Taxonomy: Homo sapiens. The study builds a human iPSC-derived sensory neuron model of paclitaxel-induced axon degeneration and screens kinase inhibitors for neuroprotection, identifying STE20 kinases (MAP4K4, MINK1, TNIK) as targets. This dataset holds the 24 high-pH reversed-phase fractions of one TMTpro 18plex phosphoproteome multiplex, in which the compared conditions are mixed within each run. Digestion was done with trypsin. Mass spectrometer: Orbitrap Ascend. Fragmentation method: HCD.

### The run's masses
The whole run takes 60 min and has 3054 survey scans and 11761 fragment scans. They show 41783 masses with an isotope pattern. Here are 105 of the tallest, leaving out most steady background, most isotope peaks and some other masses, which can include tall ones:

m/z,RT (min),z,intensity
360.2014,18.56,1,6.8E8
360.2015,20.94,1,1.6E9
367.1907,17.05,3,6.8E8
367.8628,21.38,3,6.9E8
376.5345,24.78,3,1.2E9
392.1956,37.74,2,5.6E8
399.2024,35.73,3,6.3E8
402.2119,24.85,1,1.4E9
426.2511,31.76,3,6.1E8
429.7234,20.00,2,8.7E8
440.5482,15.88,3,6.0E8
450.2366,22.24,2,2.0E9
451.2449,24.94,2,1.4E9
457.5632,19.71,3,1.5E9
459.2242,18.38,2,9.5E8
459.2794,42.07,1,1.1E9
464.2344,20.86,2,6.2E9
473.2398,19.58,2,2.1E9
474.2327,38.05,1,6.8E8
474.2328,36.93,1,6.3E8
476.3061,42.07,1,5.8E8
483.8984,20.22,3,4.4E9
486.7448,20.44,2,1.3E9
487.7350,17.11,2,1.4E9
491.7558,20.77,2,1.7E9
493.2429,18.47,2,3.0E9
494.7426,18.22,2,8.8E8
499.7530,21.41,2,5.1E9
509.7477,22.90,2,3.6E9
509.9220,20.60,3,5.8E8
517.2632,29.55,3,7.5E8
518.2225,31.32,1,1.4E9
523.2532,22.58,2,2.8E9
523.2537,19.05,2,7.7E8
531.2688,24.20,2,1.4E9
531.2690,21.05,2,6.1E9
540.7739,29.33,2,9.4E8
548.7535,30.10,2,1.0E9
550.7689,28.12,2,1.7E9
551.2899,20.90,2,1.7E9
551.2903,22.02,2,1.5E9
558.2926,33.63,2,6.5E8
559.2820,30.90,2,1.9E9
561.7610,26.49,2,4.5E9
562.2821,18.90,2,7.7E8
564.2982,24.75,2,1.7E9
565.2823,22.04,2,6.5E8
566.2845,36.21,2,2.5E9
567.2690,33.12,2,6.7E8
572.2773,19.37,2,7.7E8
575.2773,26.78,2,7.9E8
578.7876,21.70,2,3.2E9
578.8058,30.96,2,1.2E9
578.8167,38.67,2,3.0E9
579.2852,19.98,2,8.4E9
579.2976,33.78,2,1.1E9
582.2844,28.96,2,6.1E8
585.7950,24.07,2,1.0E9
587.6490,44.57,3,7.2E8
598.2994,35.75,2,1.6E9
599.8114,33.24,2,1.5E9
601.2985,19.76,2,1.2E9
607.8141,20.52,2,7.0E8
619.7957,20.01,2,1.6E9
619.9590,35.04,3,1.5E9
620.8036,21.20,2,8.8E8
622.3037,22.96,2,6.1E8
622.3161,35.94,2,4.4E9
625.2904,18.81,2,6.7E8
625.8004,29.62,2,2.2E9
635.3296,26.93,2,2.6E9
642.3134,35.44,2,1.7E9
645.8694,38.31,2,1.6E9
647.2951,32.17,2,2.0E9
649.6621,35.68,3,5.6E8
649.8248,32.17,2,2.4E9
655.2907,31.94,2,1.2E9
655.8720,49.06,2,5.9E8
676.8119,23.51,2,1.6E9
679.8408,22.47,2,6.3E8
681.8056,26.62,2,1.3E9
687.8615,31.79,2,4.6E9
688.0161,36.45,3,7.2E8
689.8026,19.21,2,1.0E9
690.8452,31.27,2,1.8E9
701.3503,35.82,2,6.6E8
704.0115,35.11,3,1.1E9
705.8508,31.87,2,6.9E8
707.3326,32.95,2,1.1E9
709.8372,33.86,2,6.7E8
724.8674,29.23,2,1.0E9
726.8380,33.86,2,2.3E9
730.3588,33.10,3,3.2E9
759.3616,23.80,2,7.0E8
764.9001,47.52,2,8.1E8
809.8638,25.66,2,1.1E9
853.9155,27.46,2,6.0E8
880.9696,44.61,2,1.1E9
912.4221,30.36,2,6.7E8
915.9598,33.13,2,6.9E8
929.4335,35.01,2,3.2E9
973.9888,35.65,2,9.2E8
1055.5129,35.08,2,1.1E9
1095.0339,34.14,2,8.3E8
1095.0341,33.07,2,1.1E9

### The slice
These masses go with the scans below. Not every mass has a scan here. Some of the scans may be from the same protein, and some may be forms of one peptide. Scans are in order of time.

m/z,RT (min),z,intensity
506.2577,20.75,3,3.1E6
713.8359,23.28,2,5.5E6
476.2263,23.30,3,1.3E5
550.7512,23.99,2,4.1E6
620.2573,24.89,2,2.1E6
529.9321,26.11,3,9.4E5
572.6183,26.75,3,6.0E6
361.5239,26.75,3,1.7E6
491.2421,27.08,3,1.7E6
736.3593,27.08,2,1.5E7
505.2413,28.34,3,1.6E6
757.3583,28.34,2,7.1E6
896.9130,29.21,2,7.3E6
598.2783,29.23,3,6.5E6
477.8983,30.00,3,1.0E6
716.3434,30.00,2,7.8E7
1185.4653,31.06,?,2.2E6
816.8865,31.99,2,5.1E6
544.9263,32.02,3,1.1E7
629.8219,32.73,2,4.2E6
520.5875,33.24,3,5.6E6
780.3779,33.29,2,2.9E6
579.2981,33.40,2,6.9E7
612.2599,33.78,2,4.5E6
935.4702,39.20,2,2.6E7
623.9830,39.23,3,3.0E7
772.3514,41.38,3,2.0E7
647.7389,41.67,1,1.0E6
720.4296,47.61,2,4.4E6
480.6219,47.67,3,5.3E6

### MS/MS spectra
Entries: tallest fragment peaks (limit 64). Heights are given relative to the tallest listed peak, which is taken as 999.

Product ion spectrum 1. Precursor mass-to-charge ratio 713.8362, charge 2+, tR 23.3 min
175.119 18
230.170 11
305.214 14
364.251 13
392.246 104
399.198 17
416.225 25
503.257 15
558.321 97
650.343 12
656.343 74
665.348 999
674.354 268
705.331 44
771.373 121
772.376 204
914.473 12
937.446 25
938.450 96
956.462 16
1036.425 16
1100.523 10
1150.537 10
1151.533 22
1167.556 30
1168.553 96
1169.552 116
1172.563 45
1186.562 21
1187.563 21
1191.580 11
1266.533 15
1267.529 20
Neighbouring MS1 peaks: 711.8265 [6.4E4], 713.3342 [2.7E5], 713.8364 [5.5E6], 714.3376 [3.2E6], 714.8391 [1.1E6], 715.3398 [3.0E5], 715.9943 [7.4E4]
Assigned peaks:
175.119: y1
305.214: whole tag
364.251: a1
392.246: b1
399.198: y4-NH3
416.225: y4
503.257: y5
558.321: b3-H3PO4
771.373: y8
937.446: y10-H3PO4
Rank 1: [TMTpro]-SPS[Phospho]PGNSPSGR (very strong, 99%)
Source protein: Mitogen-activated protein kinase kinase kinase 1 (MAP3K1, Q13233)

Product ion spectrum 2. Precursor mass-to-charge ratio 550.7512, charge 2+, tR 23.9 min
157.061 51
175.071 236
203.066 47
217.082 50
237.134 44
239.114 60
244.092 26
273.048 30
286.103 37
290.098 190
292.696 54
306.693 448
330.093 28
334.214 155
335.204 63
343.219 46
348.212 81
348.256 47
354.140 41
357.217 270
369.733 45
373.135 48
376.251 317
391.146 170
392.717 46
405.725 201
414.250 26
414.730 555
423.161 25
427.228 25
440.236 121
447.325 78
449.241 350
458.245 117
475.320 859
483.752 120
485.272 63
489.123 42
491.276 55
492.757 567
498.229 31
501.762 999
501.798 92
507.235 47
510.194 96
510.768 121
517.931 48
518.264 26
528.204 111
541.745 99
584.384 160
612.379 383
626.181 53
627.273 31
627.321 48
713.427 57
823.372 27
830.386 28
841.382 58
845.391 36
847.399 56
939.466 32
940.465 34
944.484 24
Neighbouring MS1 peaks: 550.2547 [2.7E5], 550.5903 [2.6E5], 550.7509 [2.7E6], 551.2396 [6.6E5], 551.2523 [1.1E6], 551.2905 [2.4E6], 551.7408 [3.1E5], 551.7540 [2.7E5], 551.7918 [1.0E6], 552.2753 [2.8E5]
Assigned peaks:
175.071: y2-H3PO4
217.082: internal-TD
237.134: internal-VH
239.114: internal-HT
273.048: y2
290.098: y3-H3PO4
348.212: b4-H2O²⁺
348.256: a1
354.140: internal-HTD
357.217: b4²⁺
376.251: b1
391.146: y4-H3PO4
405.725: b5-H2O²⁺
414.730: b5²⁺
447.325: a2
449.241: b6-H3PO4²⁺
475.320: b2
489.123: y4
498.229: b6²⁺
501.762: p-H3PO4²⁺
528.204: y5-H3PO4
541.745: p-H2O²⁺
584.384: a3
612.379: b3
626.181: y5
627.273: y6-H3PO4
713.427: b4
Rank 1: [TMTpro]-AVHTDS[Phospho]S (strong, 95%)
Source protein: Zinc finger protein 513 (ZNF513, Q8N8E2)

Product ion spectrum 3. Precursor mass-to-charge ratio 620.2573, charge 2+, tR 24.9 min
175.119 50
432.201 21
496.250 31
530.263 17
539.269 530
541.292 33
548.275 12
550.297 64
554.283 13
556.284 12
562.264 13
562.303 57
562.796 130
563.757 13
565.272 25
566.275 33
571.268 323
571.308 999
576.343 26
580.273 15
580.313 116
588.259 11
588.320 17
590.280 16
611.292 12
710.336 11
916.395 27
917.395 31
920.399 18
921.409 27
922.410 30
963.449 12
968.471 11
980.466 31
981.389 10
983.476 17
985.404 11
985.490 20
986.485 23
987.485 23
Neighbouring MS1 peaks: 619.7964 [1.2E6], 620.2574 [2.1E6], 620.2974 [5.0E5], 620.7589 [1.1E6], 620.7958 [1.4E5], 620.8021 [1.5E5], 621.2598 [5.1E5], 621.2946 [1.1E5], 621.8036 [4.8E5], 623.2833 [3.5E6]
Assigned peaks:
175.119: y1
432.201: y4-H3PO4
571.268: p-H3PO4²⁺
588.259: p-CH4SO²⁺
710.336: b3
Rank 1: [TMTpro]-M[Oxidation]EEMGS[Phospho]R (strong, 90%)
Source protein: Apolipoprotein E (APOE, P02649)

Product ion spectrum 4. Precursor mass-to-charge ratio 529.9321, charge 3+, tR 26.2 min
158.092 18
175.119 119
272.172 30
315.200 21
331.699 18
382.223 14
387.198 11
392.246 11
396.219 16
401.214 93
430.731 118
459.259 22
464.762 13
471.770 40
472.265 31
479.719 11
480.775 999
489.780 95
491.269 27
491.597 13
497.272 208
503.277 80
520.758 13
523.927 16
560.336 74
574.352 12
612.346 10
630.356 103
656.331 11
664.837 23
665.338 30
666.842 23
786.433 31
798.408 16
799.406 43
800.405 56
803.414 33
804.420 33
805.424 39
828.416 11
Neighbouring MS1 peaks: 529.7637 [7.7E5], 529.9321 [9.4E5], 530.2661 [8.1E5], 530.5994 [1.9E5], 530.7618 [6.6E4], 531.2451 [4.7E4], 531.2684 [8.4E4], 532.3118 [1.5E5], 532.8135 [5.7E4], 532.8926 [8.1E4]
Assigned peaks:
158.092: y1-NH3
175.119: y1
331.699: b4²⁺
396.219: b5²⁺
430.731: b6-H3PO4²⁺
479.719: b6²⁺
497.272: p-H3PO4³⁺
523.927: p-H2O³⁺
612.346: y6-H2O
630.356: y6
828.416: y8-H3PO4
Rank 1: [TMTpro]-GSGRES[Phospho]PSLASR (moderate, 70%)
Source protein: Ataxin-2-like protein (ATXN2L, Q8WWM7), if the peptide is right

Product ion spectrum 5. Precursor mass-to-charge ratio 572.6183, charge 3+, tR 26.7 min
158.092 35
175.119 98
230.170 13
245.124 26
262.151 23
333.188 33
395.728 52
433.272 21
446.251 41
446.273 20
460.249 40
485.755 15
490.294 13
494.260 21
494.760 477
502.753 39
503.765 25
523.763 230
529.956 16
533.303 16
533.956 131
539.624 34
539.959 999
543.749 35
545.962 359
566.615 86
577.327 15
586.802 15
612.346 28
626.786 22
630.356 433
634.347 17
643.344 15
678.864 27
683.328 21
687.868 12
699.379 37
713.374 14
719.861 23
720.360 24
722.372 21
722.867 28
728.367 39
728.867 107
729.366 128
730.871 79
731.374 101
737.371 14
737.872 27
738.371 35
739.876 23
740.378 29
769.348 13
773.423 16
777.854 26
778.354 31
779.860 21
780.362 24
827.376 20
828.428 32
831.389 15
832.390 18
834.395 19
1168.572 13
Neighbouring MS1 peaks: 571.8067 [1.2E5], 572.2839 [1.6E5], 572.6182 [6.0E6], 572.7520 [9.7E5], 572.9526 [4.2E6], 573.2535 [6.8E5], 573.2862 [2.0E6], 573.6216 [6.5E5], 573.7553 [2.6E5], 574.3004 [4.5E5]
Assigned peaks:
158.092: y1-NH3
175.119: y1
245.124: y2-NH3
262.151: y2
333.188: y3
395.728: b5²⁺
433.272: b1
446.273: y4
460.249: b6²⁺
490.294: b2
494.760: b7-H3PO4²⁺
533.303: y5
539.959: p-H3PO4³⁺
543.749: b7²⁺
566.615: p-H2O³⁺
577.327: b3
586.802: b9-H3PO4²⁺
612.346: y6-H2O
626.786: b9-H2O²⁺
630.356: y6
634.347: b4
643.344: b10-H3PO4²⁺
678.864: b11-H3PO4²⁺
683.328: b10-H2O²⁺
699.379: y7-H3PO4
722.372: b12-H3PO4²⁺
773.423: b5-NH3
828.428: y8-H3PO4
Rank 1: [TMTpro]-QGSGRES[Phospho]PSLASR (very strong, 99%)
Source protein: Ataxin-2-like protein (ATXN2L, Q8WWM7)

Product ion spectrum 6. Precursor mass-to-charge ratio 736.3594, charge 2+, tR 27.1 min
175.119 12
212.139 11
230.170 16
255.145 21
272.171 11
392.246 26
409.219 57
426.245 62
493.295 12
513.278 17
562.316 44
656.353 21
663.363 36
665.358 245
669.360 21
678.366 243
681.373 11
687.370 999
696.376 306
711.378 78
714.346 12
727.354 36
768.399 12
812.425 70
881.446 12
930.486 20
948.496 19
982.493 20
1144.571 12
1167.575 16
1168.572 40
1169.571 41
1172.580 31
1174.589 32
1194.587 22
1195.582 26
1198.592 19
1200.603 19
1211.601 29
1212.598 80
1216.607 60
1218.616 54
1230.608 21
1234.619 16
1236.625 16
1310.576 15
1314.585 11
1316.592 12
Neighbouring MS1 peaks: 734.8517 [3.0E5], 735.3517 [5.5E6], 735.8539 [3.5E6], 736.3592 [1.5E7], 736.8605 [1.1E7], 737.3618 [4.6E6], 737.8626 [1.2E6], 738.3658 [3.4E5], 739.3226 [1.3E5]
Assigned peaks:
175.119: y1
255.145: y2-NH3
272.171: y2
392.246: b1
409.219: y4-NH3
426.245: y4
493.295: b2
513.278: y5
562.316: b3-H3PO4
663.363: b4-H3PO4
687.370: p-H3PO4²⁺
711.378: y7
727.354: p-H2O²⁺
812.425: y8
881.446: y9-H3PO4
948.496: b7-H3PO4
982.493: y10-H3PO4
Rank 1: [TMTpro]-STS[Phospho]TPTSPGPR (strong, 95%)
Source protein: Ataxin-2-like protein (ATXN2L, Q8WWM7)

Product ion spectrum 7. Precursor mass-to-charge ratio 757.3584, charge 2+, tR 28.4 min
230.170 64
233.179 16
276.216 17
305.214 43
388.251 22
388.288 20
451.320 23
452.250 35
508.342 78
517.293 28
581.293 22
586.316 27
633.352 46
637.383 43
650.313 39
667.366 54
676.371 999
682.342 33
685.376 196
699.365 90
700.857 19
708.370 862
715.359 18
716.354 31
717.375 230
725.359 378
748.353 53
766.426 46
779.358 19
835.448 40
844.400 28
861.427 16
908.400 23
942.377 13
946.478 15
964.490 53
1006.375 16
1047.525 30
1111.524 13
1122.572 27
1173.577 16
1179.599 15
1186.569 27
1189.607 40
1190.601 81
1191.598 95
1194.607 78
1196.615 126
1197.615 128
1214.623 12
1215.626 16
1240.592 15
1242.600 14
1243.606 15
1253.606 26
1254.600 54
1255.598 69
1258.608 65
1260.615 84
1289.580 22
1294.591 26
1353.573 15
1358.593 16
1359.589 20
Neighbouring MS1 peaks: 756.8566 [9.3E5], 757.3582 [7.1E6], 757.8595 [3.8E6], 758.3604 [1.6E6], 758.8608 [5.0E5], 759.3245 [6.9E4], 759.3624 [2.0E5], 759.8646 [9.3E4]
Assigned peaks:
305.214: whole tag
451.320: y1
452.250: b1
508.342: y2
517.293: b2-CH4SO
581.293: b2
637.383: y3
650.313: b3-H3PO4
708.370: p-H3PO4²⁺
725.359: p-CH4SO²⁺
748.353: p-H2O²⁺
766.426: y4
779.358: b4-H3PO4
835.448: y5-H3PO4
908.400: b5-H3PO4
942.377: b5-CH4SO
964.490: y6-H3PO4
1006.375: b5
Rank 1: [TMTpro]-M[Oxidation]ES[Phospho]EEGK[TMTpro] (very strong, 99%)
Source protein: Protein PML (PML, P29590)

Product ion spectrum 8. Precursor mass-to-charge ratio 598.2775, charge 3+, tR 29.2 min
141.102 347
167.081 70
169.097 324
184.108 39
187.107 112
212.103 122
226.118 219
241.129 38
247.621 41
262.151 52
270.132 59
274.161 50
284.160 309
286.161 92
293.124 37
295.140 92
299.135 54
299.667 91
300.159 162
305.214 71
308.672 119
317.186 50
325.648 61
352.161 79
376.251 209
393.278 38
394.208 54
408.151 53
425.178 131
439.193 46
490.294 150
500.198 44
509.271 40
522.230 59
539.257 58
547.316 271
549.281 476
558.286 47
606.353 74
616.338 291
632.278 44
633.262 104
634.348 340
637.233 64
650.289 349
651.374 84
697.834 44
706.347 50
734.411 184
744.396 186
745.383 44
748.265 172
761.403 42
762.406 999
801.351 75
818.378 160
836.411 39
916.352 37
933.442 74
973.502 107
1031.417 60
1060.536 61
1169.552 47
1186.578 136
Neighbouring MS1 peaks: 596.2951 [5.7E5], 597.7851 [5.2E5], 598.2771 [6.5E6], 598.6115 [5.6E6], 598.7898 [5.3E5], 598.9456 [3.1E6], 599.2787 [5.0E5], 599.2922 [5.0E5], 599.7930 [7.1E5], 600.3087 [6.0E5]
Assigned peaks:
169.097: y2-H2O
184.108: internal-PN-CO
187.107: y2
212.103: internal-PN
226.118: internal-QP
284.160: y3
299.135: internal-PNS
305.214: whole tag
376.251: b1
394.208: y4-H2O
490.294: b2
509.271: y5
547.316: b3
606.353: a4
616.338: b4-H2O
634.348: b4
734.411: a5
744.396: b5-H2O
745.383: b5-NH3
762.406: b5
916.352: y9-H2O
933.442: y10-H3PO4
973.502: b7
1031.417: y10
1060.536: b8
1186.578: b10-H3PO4
Rank 1: [TMTpro]-ANGSQPNSGS[Phospho]PQPAP (very strong, 98%)
Source protein: Transcription initiation factor TFIID subunit 6 (TAF6, P49848)

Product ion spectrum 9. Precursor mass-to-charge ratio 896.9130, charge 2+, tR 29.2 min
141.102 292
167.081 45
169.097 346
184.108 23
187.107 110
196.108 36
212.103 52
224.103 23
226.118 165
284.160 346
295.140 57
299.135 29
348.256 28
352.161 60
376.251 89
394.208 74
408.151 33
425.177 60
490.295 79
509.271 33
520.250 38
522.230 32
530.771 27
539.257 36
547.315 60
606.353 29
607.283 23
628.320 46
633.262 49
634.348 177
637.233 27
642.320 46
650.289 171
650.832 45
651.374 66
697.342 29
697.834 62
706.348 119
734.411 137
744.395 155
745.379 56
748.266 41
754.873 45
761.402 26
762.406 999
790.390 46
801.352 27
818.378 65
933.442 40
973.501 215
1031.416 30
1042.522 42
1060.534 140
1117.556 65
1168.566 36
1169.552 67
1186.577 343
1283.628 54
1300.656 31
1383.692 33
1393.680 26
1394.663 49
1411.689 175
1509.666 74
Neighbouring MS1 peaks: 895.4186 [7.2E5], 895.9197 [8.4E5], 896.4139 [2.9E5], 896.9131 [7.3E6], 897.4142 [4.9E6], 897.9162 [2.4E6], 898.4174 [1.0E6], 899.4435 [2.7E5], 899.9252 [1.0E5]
Same neutral mass as scan 8, in a different charge state and at about the same time. Shared peaks include scan 8's b4, b5, b7, b8, y2, y3, y5 and y10.
Assigned peaks:
169.097: y2-H2O
184.108: internal-PN-CO
187.107: y2
212.103: internal-PN
226.118: internal-QP
284.160: y3
299.135: internal-PNS
348.256: a1
376.251: b1
394.208: y4-H2O
490.295: b2
509.271: y5
547.315: b3
606.353: a4
634.348: b4
734.411: a5
744.395: b5-H2O
745.379: b5-NH3
762.406: b5
933.442: y10-H3PO4
973.501: b7
1031.416: y10
1042.522: b8-H2O
1060.534: b8
1117.556: b9
1186.577: b10-H3PO4
1283.628: b11-H3PO4
1411.689: b12-H3PO4
1509.666: b12
Rank 1: [TMTpro]-ANGSQPNSGS[Phospho]PQPAP (very strong, 99%)
Source protein: Transcription initiation factor TFIID subunit 6 (TAF6, P49848)

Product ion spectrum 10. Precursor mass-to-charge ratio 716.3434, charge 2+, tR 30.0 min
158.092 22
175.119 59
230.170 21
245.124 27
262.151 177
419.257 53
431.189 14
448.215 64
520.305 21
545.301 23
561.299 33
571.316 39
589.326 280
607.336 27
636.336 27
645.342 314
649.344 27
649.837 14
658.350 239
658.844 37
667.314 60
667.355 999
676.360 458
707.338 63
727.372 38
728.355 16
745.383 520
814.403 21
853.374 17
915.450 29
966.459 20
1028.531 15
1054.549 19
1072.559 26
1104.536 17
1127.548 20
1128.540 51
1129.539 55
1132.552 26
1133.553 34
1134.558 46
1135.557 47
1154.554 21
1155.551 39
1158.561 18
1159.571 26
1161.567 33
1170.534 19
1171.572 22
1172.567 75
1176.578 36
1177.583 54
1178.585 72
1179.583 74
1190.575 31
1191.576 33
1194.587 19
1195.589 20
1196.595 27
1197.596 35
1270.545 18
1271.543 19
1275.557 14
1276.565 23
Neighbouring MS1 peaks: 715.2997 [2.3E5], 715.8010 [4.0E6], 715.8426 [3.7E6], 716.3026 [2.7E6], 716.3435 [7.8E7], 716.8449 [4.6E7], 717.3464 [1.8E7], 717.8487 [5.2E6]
Assigned peaks:
158.092: y1-NH3
175.119: y1
245.124: y2-NH3
262.151: y2
419.257: b1
431.189: y4-NH3
448.215: y4
520.305: b2
561.299: y5
589.326: b3-H3PO4
667.355: p-H3PO4²⁺
707.338: p-H2O²⁺
727.372: y7-H2O
728.355: y7-NH3
745.383: y7
814.403: y8-H3PO4
853.374: b5-H2O
915.450: y9-H3PO4
966.459: b6-H2O
1072.559: b8-H3PO4
1170.534: b8
Rank 1: [TMTpro]-NTS[Phospho]PSLGESR (very strong, 99%)
Source protein: Three-prime repair exonuclease 1 (TREX1, Q9NSU2)

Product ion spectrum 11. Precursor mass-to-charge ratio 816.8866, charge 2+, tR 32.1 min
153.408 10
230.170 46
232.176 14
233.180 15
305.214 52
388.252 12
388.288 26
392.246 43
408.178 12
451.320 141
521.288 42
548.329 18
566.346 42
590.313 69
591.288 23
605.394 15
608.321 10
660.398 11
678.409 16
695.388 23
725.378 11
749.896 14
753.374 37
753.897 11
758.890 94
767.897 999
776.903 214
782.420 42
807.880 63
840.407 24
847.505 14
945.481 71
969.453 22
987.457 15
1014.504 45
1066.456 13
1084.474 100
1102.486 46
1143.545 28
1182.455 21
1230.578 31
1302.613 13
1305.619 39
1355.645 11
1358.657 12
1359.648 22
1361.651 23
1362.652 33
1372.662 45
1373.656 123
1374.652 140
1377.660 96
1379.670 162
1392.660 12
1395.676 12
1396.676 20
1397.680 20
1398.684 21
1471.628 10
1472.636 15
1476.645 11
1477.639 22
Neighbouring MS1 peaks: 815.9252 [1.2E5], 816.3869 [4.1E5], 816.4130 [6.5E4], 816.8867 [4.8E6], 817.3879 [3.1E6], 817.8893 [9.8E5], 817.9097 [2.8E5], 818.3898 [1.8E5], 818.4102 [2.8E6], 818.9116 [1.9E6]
Assigned peaks:
305.214: whole tag
392.246: b1
451.320: y1
521.288: b2
566.346: y2
590.313: b3-H3PO4
695.388: y3
753.374: b4-H3PO4
767.897: p-H3PO4²⁺
782.420: y4
807.880: p-H2O²⁺
840.407: b5-H3PO4
945.481: y5
969.453: b6-H3PO4
1014.504: y6-H3PO4
1084.474: b7-H3PO4
1143.545: y7-H3PO4
1182.455: b7
Rank 1: [TMTpro]-SES[Phospho]YSEDK[TMTpro] (very strong, 98%)
Source protein: Biorientation of chromosomes in cell division protein 1-like 1 (BOD1L1, Q8NFC6)

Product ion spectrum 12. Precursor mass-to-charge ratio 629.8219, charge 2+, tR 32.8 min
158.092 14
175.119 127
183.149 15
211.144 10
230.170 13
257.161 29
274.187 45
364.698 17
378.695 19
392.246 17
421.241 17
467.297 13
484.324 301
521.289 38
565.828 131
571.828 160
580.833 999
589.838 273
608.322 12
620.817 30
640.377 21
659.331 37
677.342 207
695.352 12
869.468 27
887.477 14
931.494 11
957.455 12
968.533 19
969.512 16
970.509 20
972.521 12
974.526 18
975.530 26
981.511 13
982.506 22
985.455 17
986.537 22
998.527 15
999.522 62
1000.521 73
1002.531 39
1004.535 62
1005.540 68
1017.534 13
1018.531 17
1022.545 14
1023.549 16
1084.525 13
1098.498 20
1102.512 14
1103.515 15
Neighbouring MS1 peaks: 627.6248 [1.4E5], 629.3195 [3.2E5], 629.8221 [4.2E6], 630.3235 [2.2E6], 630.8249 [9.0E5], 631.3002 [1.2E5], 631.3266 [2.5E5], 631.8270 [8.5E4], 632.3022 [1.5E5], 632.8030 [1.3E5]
Assigned peaks:
158.092: y1-NH3
175.119: y1
183.149: internal-PI-CO
211.144: internal-PI
257.161: y2-NH3
274.187: y2
392.246: b1
467.297: y4-NH3
484.324: y4
521.289: b2
580.833: p-H3PO4²⁺
608.322: b3
620.817: p-H2O²⁺
640.377: y6-H3PO4
677.342: b4-H3PO4
887.477: b6-H3PO4
957.455: a6
985.455: b6
1084.525: b7
Rank 1: [TMTpro]-SESS[Phospho]PIVR (very strong, 98%)
Source protein: Centromere protein C (CENPC, Q03188)

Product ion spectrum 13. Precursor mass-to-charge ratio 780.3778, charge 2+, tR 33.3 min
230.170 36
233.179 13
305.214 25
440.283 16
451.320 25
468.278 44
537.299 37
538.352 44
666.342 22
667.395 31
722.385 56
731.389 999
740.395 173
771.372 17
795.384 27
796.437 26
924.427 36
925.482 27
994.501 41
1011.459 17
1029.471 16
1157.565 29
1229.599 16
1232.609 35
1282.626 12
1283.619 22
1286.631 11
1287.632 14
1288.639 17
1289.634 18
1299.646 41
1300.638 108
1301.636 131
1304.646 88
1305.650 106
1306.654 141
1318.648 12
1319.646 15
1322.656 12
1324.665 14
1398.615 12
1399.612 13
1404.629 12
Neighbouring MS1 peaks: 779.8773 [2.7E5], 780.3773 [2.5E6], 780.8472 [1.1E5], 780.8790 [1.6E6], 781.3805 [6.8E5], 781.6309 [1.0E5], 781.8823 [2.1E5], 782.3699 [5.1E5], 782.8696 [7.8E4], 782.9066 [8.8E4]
Assigned peaks:
305.214: whole tag
440.283: a1
451.320: y1
468.278: b1
537.299: b2-H3PO4
538.352: y2
666.342: b3-H3PO4
667.395: y3
731.389: p-H3PO4²⁺
771.372: p-H2O²⁺
795.384: b4-H3PO4
796.437: y4
924.427: b5-H3PO4
925.482: y5
994.501: y6-H3PO4
1011.459: b6-H3PO4
Rank 1: [TMTpro]-YS[Phospho]EEESK[TMTpro] (very strong, 99%)
Source protein: Chromodomain-helicase-DNA-binding protein 6 (CHD6, Q8TD26)

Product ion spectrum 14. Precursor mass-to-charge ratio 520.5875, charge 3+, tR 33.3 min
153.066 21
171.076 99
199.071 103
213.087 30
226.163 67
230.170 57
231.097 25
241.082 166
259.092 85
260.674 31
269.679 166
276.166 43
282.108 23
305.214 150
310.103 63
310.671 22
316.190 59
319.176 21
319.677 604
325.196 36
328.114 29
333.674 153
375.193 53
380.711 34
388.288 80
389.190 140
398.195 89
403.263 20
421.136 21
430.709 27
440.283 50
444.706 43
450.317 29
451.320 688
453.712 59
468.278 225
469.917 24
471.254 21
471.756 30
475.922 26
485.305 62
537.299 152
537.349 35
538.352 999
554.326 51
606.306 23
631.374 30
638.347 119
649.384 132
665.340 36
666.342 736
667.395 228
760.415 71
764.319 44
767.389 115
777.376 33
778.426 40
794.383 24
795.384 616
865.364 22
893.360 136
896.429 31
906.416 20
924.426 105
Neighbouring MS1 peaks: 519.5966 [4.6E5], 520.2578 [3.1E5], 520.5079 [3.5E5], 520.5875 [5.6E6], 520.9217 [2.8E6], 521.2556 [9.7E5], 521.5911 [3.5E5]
The same neutral mass as scan 13, at another charge and at about the same time. Recurring here: scan 13's b1, y1, y2 and y3.
Assigned peaks:
226.163: y1²⁺
231.097: internal-EE-CO
241.082: internal-EE-H2O
259.092: internal-EE
260.674: y2-H2O²⁺
269.679: y2²⁺
305.214: whole tag
325.196: y3-H2O²⁺
440.283: a1
451.320: y1
468.278: b1
537.299: b2-H3PO4
538.352: y2
649.384: y3-H2O
666.342: b3-H3PO4
667.395: y3
764.319: b3
778.426: y4-H2O
795.384: b4-H3PO4
865.364: a4
893.360: b4
924.426: b5-H3PO4
Rank 1: [TMTpro]-YS[Phospho]EEESK[TMTpro] (very strong, 99%)
Source protein: Chromodomain-helicase-DNA-binding protein 6 (CHD6, Q8TD26)

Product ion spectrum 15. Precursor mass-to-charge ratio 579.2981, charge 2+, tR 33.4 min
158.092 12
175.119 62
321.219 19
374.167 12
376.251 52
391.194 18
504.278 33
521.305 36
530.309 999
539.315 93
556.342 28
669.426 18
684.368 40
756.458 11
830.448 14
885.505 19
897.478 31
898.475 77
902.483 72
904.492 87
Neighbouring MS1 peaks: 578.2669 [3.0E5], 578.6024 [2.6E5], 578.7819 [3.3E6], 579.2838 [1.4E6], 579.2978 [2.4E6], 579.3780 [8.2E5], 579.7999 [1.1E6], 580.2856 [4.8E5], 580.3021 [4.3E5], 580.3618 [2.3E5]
Assigned peaks:
158.092: y1-NH3
175.119: y1
374.167: y3-NH3
376.251: b1
391.194: y3
504.278: y4
530.309: p-H3PO4²⁺
556.342: b3-H3PO4
669.426: b4-H3PO4
684.368: y6-H3PO4
756.458: b5-H3PO4
885.505: b6-H3PO4
Rank 1: [TMTpro]-APT[Phospho]ISER (very strong, 99%)
Source protein: Serine/threonine-protein kinase OSR1 (OXSR1, O95747)

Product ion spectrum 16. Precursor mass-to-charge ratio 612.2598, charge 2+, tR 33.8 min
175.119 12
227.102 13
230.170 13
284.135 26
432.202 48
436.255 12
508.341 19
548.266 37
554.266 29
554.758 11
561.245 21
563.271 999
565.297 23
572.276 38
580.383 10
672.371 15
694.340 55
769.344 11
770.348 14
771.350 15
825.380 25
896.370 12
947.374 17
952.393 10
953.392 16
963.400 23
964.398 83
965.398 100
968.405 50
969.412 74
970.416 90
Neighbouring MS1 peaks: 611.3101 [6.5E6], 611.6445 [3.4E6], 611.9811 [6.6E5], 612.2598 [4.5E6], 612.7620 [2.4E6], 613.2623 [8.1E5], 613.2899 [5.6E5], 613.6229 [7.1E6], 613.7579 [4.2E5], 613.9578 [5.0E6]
Assigned peaks:
175.119: y1
432.202: y4-H3PO4
436.255: b1
561.245: y5-H3PO4
563.271: p-H3PO4²⁺
565.297: b2
694.340: b3
825.380: b4
Rank 1: [TMTpro]-MEEMGS[Phospho]R (very strong, 99%)
Source protein: Apolipoprotein E (APOE, P02649)

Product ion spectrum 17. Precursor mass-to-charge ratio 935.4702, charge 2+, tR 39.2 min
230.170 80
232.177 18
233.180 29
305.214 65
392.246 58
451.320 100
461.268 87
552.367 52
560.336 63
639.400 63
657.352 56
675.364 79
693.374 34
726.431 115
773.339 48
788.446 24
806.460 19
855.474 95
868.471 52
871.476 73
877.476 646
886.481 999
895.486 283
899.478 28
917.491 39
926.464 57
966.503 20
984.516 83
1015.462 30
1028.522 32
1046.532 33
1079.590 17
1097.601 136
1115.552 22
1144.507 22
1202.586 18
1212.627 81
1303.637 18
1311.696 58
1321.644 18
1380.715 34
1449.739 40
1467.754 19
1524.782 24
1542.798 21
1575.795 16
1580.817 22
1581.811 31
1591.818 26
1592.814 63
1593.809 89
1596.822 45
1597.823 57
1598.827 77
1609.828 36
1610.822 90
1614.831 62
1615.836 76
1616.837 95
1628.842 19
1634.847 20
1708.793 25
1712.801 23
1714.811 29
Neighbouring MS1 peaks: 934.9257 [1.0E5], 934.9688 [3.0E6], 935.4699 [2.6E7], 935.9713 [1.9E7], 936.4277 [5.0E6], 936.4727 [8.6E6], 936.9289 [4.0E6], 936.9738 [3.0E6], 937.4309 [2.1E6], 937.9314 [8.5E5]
Assigned peaks:
305.214: whole tag
392.246: b1
451.320: y1
461.268: b2-H3PO4
552.367: y2
560.336: b3-H3PO4
639.400: y3
675.364: b4-H3PO4
726.431: y4
773.339: b4
788.446: b5-H3PO4
855.474: y5
886.481: p-H3PO4²⁺
917.491: b6-H3PO4
926.464: p-H2O²⁺
966.503: y6-H2O
984.516: y6
1015.462: b6
1046.532: b7-H3PO4
1079.590: y7-H2O
1097.601: y7
1144.507: b7
1212.627: y8
1311.696: y9
1321.644: b10-H3PO4
1380.715: y10-H3PO4
Rank 1: [TMTpro]-SS[Phospho]VDLEESSTK[TMTpro] (very strong, 99%)
Source protein: Biorientation of chromosomes in cell division protein 1-like 1 (BOD1L1, Q8NFC6)

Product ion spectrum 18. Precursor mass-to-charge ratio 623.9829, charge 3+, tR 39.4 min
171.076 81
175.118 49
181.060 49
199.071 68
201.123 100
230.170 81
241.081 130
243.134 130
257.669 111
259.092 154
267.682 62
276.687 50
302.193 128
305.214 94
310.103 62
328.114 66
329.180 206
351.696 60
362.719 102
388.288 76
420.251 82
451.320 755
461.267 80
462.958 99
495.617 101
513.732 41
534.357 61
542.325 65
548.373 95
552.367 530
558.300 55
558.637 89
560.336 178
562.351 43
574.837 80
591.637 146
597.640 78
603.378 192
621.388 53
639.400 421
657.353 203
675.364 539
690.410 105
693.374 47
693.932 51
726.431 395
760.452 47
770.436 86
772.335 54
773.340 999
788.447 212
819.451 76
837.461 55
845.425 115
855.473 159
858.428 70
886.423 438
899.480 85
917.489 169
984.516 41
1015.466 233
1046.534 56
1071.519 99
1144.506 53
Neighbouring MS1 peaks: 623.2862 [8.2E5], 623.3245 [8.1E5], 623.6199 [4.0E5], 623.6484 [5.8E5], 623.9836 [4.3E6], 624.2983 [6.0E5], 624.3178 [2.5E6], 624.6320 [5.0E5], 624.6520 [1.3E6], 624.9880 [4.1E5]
Same neutral mass as scan 17, in a different charge state and at about the same time. The peaks in common include that scan's b6, b7, y1, y2, y3, y4, y5 and y6.
Assigned peaks:
241.081: internal-EE-H2O
243.134: internal-LE
259.092: internal-EE
267.682: y2-H2O²⁺
276.687: y2²⁺
305.214: whole tag
451.320: y1
461.267: b2-H3PO4
534.357: y2-H2O
552.367: y2
560.336: b3-H3PO4
621.388: y3-H2O
639.400: y3
675.364: b4-H3PO4
726.431: y4
773.340: b4
788.447: b5-H3PO4
837.461: y5-H2O
855.473: y5
858.428: a5
886.423: b5
917.489: b6-H3PO4
984.516: y6
1015.466: b6
1046.534: b7-H3PO4
1144.506: b7
Rank 1: [TMTpro]-SS[Phospho]VDLEESSTK[TMTpro] (moderate, 65%); or [TMTpro]-S[Phospho]SVDLEESSTK[TMTpro] (very weak, 30%)
Source protein: Biorientation of chromosomes in cell division protein 1-like 1 (BOD1L1, Q8NFC6)

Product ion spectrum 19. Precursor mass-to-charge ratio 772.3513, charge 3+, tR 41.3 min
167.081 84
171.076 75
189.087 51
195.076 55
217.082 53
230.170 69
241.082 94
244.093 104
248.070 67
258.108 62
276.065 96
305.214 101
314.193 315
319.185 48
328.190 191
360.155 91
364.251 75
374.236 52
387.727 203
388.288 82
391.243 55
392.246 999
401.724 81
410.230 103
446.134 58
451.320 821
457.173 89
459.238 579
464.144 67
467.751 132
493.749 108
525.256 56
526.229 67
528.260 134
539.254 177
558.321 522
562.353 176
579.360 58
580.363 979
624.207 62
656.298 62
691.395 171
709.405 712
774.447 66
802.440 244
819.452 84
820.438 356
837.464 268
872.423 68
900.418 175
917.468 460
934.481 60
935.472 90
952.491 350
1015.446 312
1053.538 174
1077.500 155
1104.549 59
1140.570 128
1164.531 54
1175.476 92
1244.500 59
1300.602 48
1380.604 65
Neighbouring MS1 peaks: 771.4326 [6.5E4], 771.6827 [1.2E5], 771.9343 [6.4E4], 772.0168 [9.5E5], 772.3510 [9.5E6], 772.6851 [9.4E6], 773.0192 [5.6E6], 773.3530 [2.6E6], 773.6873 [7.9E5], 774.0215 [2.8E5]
Assigned peaks:
171.076: internal-ST-H2O
189.087: internal-ST
217.082: internal-TD
244.093: internal-DQ
248.070: internal-C[Carbamidomethyl]S
258.108: internal-QE
276.065: internal-DC[Carbamidomethyl]
305.214: whole tag
360.155: internal-PFD
364.251: a1
392.246: b1
410.230: y4-H2O²⁺
451.320: y1
464.144: internal-DC[Carbamidomethyl]ST
558.321: b3-H3PO4
562.353: y2-H2O
580.363: y2
624.207: internal-PS[Phospho]PFD
656.298: b3
691.395: y3-H2O
709.405: y3
802.440: b5-H3PO4
819.452: y4-H2O
820.438: y4-NH3
837.464: y4
872.423: a5
900.418: b5
917.468: b6-H3PO4
934.481: y5-H2O
935.472: y5-NH3
952.491: y5
1015.446: b6
1053.538: y6
1077.500: b7-H3PO4
1140.570: y7
1164.531: b8-H3PO4
1175.476: b7
1244.500: b8-H2O
1300.602: y8
1380.604: b10-H3PO4
Rank 1: [TMTpro]-SPS[Phospho]PFDC[Carbamidomethyl]STDQEEK[TMTpro] (strong, 90%); or [TMTpro]-S[Phospho]PSPFDC[Carbamidomethyl]STDQEEK[TMTpro] (very weak, 5%)
Source protein: Chromodomain-helicase-DNA-binding protein 6 (CHD6, Q8TD26)

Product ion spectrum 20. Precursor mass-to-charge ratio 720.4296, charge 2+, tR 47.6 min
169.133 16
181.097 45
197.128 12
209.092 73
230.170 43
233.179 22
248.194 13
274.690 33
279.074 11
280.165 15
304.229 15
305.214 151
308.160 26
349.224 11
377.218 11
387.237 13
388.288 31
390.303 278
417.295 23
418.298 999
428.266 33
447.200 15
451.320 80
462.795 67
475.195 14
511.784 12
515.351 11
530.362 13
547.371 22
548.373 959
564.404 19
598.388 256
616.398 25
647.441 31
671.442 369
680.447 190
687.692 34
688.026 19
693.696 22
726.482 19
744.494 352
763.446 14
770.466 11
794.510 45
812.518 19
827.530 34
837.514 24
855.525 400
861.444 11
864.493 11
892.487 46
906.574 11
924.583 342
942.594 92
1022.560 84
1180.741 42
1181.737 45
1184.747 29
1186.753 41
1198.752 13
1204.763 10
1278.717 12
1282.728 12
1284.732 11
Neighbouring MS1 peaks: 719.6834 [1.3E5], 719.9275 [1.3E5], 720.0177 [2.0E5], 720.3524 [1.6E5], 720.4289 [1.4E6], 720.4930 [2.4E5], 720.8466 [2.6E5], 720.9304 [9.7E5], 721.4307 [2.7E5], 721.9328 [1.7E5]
Assigned peaks:
169.133: internal-PV-CO
197.128: internal-PV
279.074: internal-PT[Phospho]
305.214: whole tag
390.303: a1
418.298: b1
451.320: y1
462.795: y6-H3PO4²⁺
475.195: internal-PT[Phospho]PV
511.784: y6²⁺
515.351: b2
530.362: y2-H2O
548.373: y2
598.388: b3-H3PO4
647.441: y3
671.442: p-H3PO4²⁺
726.482: y4-H2O
744.494: y4
794.510: b5-H3PO4
827.530: y5-H3PO4
864.493: a5
892.487: b5
924.583: y6-H3PO4
1022.560: y6
Rank 1: [TMTpro]-IPT[Phospho]PVPK[TMTpro] (very strong, 99%)
Source protein: Sine oculis-binding protein homolog (SOBP, A7XYQ1)

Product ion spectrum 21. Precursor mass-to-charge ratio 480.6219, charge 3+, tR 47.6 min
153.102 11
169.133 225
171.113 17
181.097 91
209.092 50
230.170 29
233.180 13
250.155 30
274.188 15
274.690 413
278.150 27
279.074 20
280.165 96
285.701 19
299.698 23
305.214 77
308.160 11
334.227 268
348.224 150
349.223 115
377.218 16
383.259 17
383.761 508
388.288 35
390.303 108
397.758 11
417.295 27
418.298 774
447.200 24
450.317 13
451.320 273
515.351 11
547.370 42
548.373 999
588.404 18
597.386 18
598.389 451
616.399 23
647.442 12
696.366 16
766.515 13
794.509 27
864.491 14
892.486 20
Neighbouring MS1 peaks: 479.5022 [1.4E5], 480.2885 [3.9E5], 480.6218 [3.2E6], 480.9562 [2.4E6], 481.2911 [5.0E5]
Same neutral mass as scan 20, at another charge and at about the same time. Shared peaks include that scan's b1, b2, b5, y1, y2 and y3.
Assigned peaks:
274.690: y2²⁺
279.074: internal-PT[Phospho]
305.214: whole tag
390.303: a1
418.298: b1
451.320: y1
515.351: b2
548.373: y2
598.389: b3-H3PO4
647.442: y3
696.366: b3
794.509: b5-H3PO4
864.491: a5
892.486: b5
Rank 1: [TMTpro]-IPT[Phospho]PVPK[TMTpro] (very strong, 99%)
Source protein: Sine oculis-binding protein homolog (SOBP, A7XYQ1)

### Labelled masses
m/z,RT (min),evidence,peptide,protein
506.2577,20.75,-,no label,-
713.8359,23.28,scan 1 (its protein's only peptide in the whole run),[TMTpro]-SPS[Phospho]PGNSPSGR,MAP3K1 (rests on one peptide)
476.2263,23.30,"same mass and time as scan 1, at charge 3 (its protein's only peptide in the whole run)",[TMTpro]-SPS[Phospho]PGNSPSGR,MAP3K1 (rests on one peptide)
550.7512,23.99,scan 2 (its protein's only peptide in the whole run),[TMTpro]-AVHTDS[Phospho]S,ZNF513 (rests on one peptide)
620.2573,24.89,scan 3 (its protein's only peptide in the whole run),[TMTpro]-M[Oxidation]EEMGS[Phospho]R,APOE (rests on one peptide)
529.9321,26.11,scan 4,[TMTpro]-GSGRES[Phospho]PSLASR (uncertain),"ATXN2L, if the peptide is right"
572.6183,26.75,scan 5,[TMTpro]-QGSGRES[Phospho]PSLASR,ATXN2L
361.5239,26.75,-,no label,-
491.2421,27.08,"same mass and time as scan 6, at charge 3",[TMTpro]-STS[Phospho]TPTSPGPR,ATXN2L
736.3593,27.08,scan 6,[TMTpro]-STS[Phospho]TPTSPGPR,ATXN2L
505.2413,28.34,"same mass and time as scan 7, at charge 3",[TMTpro]-M[Oxidation]ES[Phospho]EEGK[TMTpro],PML
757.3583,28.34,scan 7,[TMTpro]-M[Oxidation]ES[Phospho]EEGK[TMTpro],PML
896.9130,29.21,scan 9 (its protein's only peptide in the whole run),[TMTpro]-ANGSQPNSGS[Phospho]PQPAP,TAF6 (rests on one peptide)
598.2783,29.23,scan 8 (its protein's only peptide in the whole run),[TMTpro]-ANGSQPNSGS[Phospho]PQPAP,TAF6 (rests on one peptide)
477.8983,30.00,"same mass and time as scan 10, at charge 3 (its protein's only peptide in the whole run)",[TMTpro]-NTS[Phospho]PSLGESR,TREX1 (rests on one peptide)
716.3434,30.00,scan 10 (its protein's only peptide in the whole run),[TMTpro]-NTS[Phospho]PSLGESR,TREX1 (rests on one peptide)
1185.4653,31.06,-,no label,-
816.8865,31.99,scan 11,[TMTpro]-SES[Phospho]YSEDK[TMTpro],BOD1L1
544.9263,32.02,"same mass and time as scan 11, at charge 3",[TMTpro]-SES[Phospho]YSEDK[TMTpro],BOD1L1
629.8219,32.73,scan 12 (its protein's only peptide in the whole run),[TMTpro]-SESS[Phospho]PIVR,CENPC (rests on one peptide)
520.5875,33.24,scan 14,[TMTpro]-YS[Phospho]EEESK[TMTpro],CHD6
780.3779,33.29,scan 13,[TMTpro]-YS[Phospho]EEESK[TMTpro],CHD6
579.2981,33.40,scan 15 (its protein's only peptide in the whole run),[TMTpro]-APT[Phospho]ISER,OXSR1 (rests on one peptide)
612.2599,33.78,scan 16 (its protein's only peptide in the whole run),[TMTpro]-MEEMGS[Phospho]R,APOE (rests on one peptide)
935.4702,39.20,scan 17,[TMTpro]-SS[Phospho]VDLEESSTK[TMTpro],BOD1L1
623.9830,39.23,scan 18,[TMTpro]-SS[Phospho]VDLEESSTK[TMTpro] (site uncertain),BOD1L1
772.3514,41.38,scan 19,[TMTpro]-SPS[Phospho]PFDC[Carbamidomethyl]STDQEEK[TMTpro] (site uncertain),CHD6
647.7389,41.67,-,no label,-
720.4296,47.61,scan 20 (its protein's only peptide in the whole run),[TMTpro]-IPT[Phospho]PVPK[TMTpro],SOBP (rests on one peptide)
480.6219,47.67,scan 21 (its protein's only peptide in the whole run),[TMTpro]-IPT[Phospho]PVPK[TMTpro],SOBP (rests on one peptide)

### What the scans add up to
- Scans 5 and 6: 2 peptides of Ataxin-2-like protein (ATXN2L, Q8WWM7). These scans cover residues 333-345 and 678-688 of its 1075 residues. Scan 4 may belong here too.
- Scans 11, 17 and 18: 2 peptides of Biorientation of chromosomes in cell division protein 1-like 1 (BOD1L1, Q8NFC6). These scans cover residues 537-547 and 868-875 of its 3051 residues.
- Scans 13, 14 and 19: 2 peptides of Chromodomain-helicase-DNA-binding protein 6 (CHD6, Q8TD26). These scans cover residues 34-47 and 2048-2054 of its 2715 residues.